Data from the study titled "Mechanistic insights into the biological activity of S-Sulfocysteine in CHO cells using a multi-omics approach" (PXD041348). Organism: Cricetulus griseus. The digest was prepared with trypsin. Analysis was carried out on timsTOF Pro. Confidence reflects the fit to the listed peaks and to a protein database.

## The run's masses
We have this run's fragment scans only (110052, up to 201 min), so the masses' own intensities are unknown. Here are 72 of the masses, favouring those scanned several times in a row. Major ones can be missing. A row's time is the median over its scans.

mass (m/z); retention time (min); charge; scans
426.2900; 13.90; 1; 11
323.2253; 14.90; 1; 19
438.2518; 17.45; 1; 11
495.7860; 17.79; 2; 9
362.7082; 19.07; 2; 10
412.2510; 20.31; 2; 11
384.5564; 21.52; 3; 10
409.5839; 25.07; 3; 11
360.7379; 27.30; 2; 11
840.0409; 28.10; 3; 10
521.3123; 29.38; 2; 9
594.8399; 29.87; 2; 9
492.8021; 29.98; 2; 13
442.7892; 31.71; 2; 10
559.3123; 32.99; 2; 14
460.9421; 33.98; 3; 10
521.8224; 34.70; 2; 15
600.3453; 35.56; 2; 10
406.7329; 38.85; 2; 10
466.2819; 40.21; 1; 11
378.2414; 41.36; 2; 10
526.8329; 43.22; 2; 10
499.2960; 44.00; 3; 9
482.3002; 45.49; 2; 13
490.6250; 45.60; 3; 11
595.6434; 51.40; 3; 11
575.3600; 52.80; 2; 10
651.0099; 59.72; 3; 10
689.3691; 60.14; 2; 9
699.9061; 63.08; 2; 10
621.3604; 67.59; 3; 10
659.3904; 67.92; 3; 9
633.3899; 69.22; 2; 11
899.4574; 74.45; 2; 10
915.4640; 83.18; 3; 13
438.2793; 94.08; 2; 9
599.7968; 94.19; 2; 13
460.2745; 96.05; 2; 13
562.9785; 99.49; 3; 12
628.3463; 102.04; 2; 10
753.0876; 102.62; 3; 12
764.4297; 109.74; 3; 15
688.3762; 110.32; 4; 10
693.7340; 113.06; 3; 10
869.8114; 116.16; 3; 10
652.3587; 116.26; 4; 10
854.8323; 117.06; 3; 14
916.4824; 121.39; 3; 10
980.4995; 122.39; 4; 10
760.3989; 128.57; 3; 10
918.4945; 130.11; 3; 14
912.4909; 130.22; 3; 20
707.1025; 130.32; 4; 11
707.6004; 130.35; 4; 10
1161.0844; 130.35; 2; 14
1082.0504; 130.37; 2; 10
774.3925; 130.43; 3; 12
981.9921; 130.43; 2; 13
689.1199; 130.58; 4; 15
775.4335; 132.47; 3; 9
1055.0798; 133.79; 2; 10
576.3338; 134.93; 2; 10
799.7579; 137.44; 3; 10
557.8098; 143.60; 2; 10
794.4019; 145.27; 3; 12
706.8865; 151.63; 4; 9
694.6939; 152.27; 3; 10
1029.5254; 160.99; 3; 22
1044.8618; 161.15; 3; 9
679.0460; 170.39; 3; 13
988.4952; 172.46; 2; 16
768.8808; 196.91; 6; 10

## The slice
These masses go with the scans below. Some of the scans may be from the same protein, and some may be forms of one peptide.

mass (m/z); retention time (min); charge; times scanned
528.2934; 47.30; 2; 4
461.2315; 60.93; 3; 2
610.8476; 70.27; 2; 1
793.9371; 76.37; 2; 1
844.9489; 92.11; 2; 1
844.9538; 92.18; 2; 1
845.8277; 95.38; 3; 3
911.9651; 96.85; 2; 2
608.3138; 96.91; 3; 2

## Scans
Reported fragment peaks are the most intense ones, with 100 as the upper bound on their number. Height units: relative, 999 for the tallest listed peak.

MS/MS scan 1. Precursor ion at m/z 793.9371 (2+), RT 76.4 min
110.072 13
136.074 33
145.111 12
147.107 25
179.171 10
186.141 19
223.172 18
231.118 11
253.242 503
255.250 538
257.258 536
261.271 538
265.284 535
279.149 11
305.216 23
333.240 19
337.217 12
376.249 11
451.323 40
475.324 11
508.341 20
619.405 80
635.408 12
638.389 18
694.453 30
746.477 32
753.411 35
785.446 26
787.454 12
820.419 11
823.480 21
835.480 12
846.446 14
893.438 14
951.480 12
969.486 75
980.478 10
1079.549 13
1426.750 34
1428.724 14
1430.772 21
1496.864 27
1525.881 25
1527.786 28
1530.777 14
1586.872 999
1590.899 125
Annotation: 451.323 [y1 +K(+304.21)]; 508.341 [y2 +G]; 694.453 [y4 +SV]; 823.480 [y5 +E]; 893.438 [b5]; 980.478 [b6 +S]; 1079.549 [b7 +V]; 785.446 [precursor-17(2+)]; 1586.872 [precursor]; 305.216 [tag ion]
Shortlist:
1. (+304.21)-C(+57.02)GEIESVGK(+304.21) | strong
Protein: Importin-13 (Ipo13, G3HFG0)

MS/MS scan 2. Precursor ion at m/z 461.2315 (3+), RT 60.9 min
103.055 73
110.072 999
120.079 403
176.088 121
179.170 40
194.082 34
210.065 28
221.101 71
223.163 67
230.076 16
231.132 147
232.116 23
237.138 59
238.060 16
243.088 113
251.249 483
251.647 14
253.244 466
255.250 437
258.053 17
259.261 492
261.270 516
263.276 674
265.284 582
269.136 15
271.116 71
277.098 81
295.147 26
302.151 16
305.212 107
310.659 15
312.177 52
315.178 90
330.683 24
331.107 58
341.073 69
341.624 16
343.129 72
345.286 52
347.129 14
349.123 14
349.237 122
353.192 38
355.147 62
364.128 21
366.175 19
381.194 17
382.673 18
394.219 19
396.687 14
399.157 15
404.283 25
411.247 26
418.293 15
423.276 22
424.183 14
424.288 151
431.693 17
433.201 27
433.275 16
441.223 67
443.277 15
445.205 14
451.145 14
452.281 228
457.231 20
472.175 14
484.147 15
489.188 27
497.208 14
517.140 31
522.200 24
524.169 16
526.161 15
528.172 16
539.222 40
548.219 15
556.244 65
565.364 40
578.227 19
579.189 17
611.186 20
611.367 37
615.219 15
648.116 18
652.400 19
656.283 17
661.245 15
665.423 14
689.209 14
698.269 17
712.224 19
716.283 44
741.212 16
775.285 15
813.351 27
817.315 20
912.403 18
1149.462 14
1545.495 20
Annotation: 312.177 [y2 +HR]; 441.223 [y3 +E]; 556.244 [y4 +D]; 716.283 [y5 +C(+57.02)]; 817.315 [y6 +T]; 452.281 [b1 +(+304.21)-F]; 565.364 [b2 +L]; 295.147 [y2-17]; 539.222 [y4-17]; 698.269 [y5-18]; 912.403 [y7-18]; 424.288 [a1]; 110.072 [immonium H]; 120.079 [immonium F]; 305.212 [tag ion]
Shortlist:
1. (+304.21)-FLTC(+57.02)DEHR | very strong
Protein: Inositol 1,4,5-trisphosphate receptor (Itpr1, A0A9J7H4X9)

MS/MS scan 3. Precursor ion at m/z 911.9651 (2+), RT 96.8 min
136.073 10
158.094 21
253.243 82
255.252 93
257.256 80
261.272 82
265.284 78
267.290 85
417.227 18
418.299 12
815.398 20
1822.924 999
Annotation: 417.227 [y4]; 815.398 [y8]; 418.299 [b1 +(+304.21)-L]; 158.094 [y1-17]; 1822.924 [precursor]
Shortlist:
1. (+304.21)-LFQAEDSPVDGQGR | weak
Protein: Importin-13 (Ipo13, G3HFG0), if the peptide is right

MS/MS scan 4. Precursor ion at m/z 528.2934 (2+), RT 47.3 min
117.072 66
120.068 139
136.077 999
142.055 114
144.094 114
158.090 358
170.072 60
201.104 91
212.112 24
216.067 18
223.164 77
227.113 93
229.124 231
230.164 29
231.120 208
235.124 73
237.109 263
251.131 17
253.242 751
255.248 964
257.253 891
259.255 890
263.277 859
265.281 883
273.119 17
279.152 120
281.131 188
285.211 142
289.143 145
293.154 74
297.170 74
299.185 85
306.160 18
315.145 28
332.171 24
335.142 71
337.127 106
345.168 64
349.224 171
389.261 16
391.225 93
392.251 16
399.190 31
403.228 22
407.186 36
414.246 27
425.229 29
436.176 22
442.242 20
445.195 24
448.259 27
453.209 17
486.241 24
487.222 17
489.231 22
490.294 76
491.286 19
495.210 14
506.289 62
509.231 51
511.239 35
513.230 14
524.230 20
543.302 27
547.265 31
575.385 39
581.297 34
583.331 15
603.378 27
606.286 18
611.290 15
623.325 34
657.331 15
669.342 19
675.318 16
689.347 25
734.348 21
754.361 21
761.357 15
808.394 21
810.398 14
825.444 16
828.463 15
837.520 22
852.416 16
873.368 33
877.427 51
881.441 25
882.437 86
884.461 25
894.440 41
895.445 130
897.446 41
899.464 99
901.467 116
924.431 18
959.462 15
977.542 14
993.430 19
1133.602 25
Annotation: none made
Shortlist: unidentified

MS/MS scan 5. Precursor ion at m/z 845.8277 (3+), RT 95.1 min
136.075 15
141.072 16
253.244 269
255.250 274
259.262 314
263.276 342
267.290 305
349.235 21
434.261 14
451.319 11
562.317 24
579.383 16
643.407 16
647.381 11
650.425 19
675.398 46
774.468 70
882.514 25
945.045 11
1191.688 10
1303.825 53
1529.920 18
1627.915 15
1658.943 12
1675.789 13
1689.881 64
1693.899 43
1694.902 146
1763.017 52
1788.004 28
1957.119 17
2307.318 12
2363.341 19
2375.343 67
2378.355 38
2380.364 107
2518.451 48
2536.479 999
Annotation: none made
Shortlist: unassigned

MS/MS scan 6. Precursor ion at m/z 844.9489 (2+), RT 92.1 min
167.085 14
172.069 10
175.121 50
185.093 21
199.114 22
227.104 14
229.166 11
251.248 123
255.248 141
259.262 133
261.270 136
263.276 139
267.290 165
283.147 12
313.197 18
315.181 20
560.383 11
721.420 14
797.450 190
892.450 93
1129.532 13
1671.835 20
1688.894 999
Annotation: 175.121 [y1 +R]; 797.450 [y7]; 1129.532 [y10 +C(+57.02)GD]; 560.383 [b3 +(+304.21)-AAL]; 892.450 [b6 +C(+57.02)GD]; 1688.894 [precursor]
Shortlist:
1. (+304.21)-AALC(+57.02)GDPSPELVR | strong
Protein: Solute carrier family 15 member 4 (Slc15a4, A0A8C2QG53)

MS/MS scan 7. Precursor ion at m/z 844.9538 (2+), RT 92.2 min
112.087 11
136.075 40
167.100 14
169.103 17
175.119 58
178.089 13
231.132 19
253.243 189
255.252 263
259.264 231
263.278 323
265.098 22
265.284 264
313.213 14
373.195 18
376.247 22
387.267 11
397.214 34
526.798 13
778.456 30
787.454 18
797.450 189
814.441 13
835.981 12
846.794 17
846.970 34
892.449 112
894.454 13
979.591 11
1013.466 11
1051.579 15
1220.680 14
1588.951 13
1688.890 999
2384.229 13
Same precursor as scan 6 and at about the same time. The peaks in common include that scan's b6, y1 and y7.
Annotation: 175.119 [y1 +R]; 387.267 [y3 +LV]; 797.450 [y7]; 376.247 [b1 +(+304.21)-A]; 892.449 [b6]; 894.454 [y8-18]; 1688.890 [precursor]; 112.087 [immonium R-17]
Shortlist:
1. (+304.21)-AALC(+57.02)GDPSPELVR | strong
Protein: Solute carrier family 15 member 4 (Slc15a4, A0A8C2QG53)

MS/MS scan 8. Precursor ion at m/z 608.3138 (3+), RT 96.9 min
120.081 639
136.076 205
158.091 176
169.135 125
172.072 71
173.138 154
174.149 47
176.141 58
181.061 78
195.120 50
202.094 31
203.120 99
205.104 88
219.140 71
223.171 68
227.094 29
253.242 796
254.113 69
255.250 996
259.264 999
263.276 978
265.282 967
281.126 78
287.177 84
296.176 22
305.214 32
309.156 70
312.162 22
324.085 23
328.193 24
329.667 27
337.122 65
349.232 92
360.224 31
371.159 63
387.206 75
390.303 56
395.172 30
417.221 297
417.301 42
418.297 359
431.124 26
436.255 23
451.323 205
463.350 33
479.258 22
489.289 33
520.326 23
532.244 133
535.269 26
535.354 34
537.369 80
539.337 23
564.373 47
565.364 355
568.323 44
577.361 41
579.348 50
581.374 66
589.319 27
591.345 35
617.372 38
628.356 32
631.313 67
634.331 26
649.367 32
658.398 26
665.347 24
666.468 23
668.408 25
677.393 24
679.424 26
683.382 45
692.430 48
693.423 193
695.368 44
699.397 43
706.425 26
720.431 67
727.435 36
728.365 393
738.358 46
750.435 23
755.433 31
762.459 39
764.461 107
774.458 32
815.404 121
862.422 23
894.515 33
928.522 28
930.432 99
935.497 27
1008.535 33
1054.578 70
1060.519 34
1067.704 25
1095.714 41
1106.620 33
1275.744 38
Annotation: 417.221 [y4]; 532.244 [y5 +D]; 631.313 [y6 +V]; 728.365 [y7 +P]; 815.404 [y8 +S]; 930.432 [y9 +D]; 418.297 [b1 +(+304.21)-L]; 565.364 [b2 +F]; 693.423 [b3 +Q]; 764.461 [b4 +A]; 1008.535 [b6 +ED]; 158.091 [y1-17]; 390.303 [a1]; 537.369 [a2]; 120.081 [immonium F]; 305.214 [tag ion]
Shortlist:
1. (+304.21)-LFQAEDSPVDGQGR | very strong
Protein: Importin-13 (Ipo13, G3HFG0)

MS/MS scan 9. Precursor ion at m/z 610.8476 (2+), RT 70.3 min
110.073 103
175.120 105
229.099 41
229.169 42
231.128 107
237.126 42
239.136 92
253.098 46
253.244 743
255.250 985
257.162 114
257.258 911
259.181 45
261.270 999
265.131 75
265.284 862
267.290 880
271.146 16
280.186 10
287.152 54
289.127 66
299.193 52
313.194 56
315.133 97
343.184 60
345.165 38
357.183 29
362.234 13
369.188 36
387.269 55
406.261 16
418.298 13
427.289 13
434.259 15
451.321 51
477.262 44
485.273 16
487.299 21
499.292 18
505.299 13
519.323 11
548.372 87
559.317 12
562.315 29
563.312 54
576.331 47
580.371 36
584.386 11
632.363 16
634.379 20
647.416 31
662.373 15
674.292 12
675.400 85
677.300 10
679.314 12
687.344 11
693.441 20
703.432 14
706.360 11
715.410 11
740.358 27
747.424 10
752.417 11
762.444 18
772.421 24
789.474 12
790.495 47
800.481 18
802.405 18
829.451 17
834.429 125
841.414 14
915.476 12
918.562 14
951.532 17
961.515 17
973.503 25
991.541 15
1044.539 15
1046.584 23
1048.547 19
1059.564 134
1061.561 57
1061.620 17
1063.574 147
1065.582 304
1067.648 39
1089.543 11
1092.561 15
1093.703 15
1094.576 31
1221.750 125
Annotation: 175.120 [y1 +R]; 387.269 [y3 +VL]; 559.317 [y5 +GD]; 715.410 [y7 +GV]; 772.421 [y8 +G]; 829.451 [y9 +G]; 563.312 [b4]; 662.373 [b5 +V]; 834.429 [b7 +GD]; 1046.584 [b9 +VL]; 485.273 [y4-17]; 915.476 [b8-18]; 634.379 [a5]
Shortlist:
1. (+304.21)-SGGGVGDVLR | strong
Protein: Inositol 1,4,5-trisphosphate receptor (Itpr1, A0A9J7H4X9)

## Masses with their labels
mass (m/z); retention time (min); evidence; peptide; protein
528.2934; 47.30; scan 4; unassigned; -
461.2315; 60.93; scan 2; (+304.21)-FLTC(+57.02)DEHR; Itpr1
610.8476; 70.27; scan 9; (+304.21)-SGGGVGDVLR; Itpr1
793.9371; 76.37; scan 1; (+304.21)-C(+57.02)GEIESVGK(+304.21); Ipo13
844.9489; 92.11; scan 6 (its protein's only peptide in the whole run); (+304.21)-AALC(+57.02)GDPSPELVR; Slc15a4 (rests on one peptide)
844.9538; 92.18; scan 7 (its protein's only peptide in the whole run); (+304.21)-AALC(+57.02)GDPSPELVR; Slc15a4 (rests on one peptide)
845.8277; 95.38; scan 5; unassigned; -
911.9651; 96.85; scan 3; (+304.21)-LFQAEDSPVDGQGR (uncertain); Ipo13, if the peptide is right
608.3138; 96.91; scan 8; (+304.21)-LFQAEDSPVDGQGR; Ipo13

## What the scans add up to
- Scans 1 and 8: 2 peptides of Importin-13 (Ipo13, G3HFG0). These scans cover residues 149-162 and 848-856 of its 963 residues. Scan 3 may belong here too.
- Scans 2 and 9: 2 peptides of Inositol 1,4,5-trisphosphate receptor (Itpr1, A0A9J7H4X9). These scans cover residues 250-257 and 2542-2551 of its 2747 residues.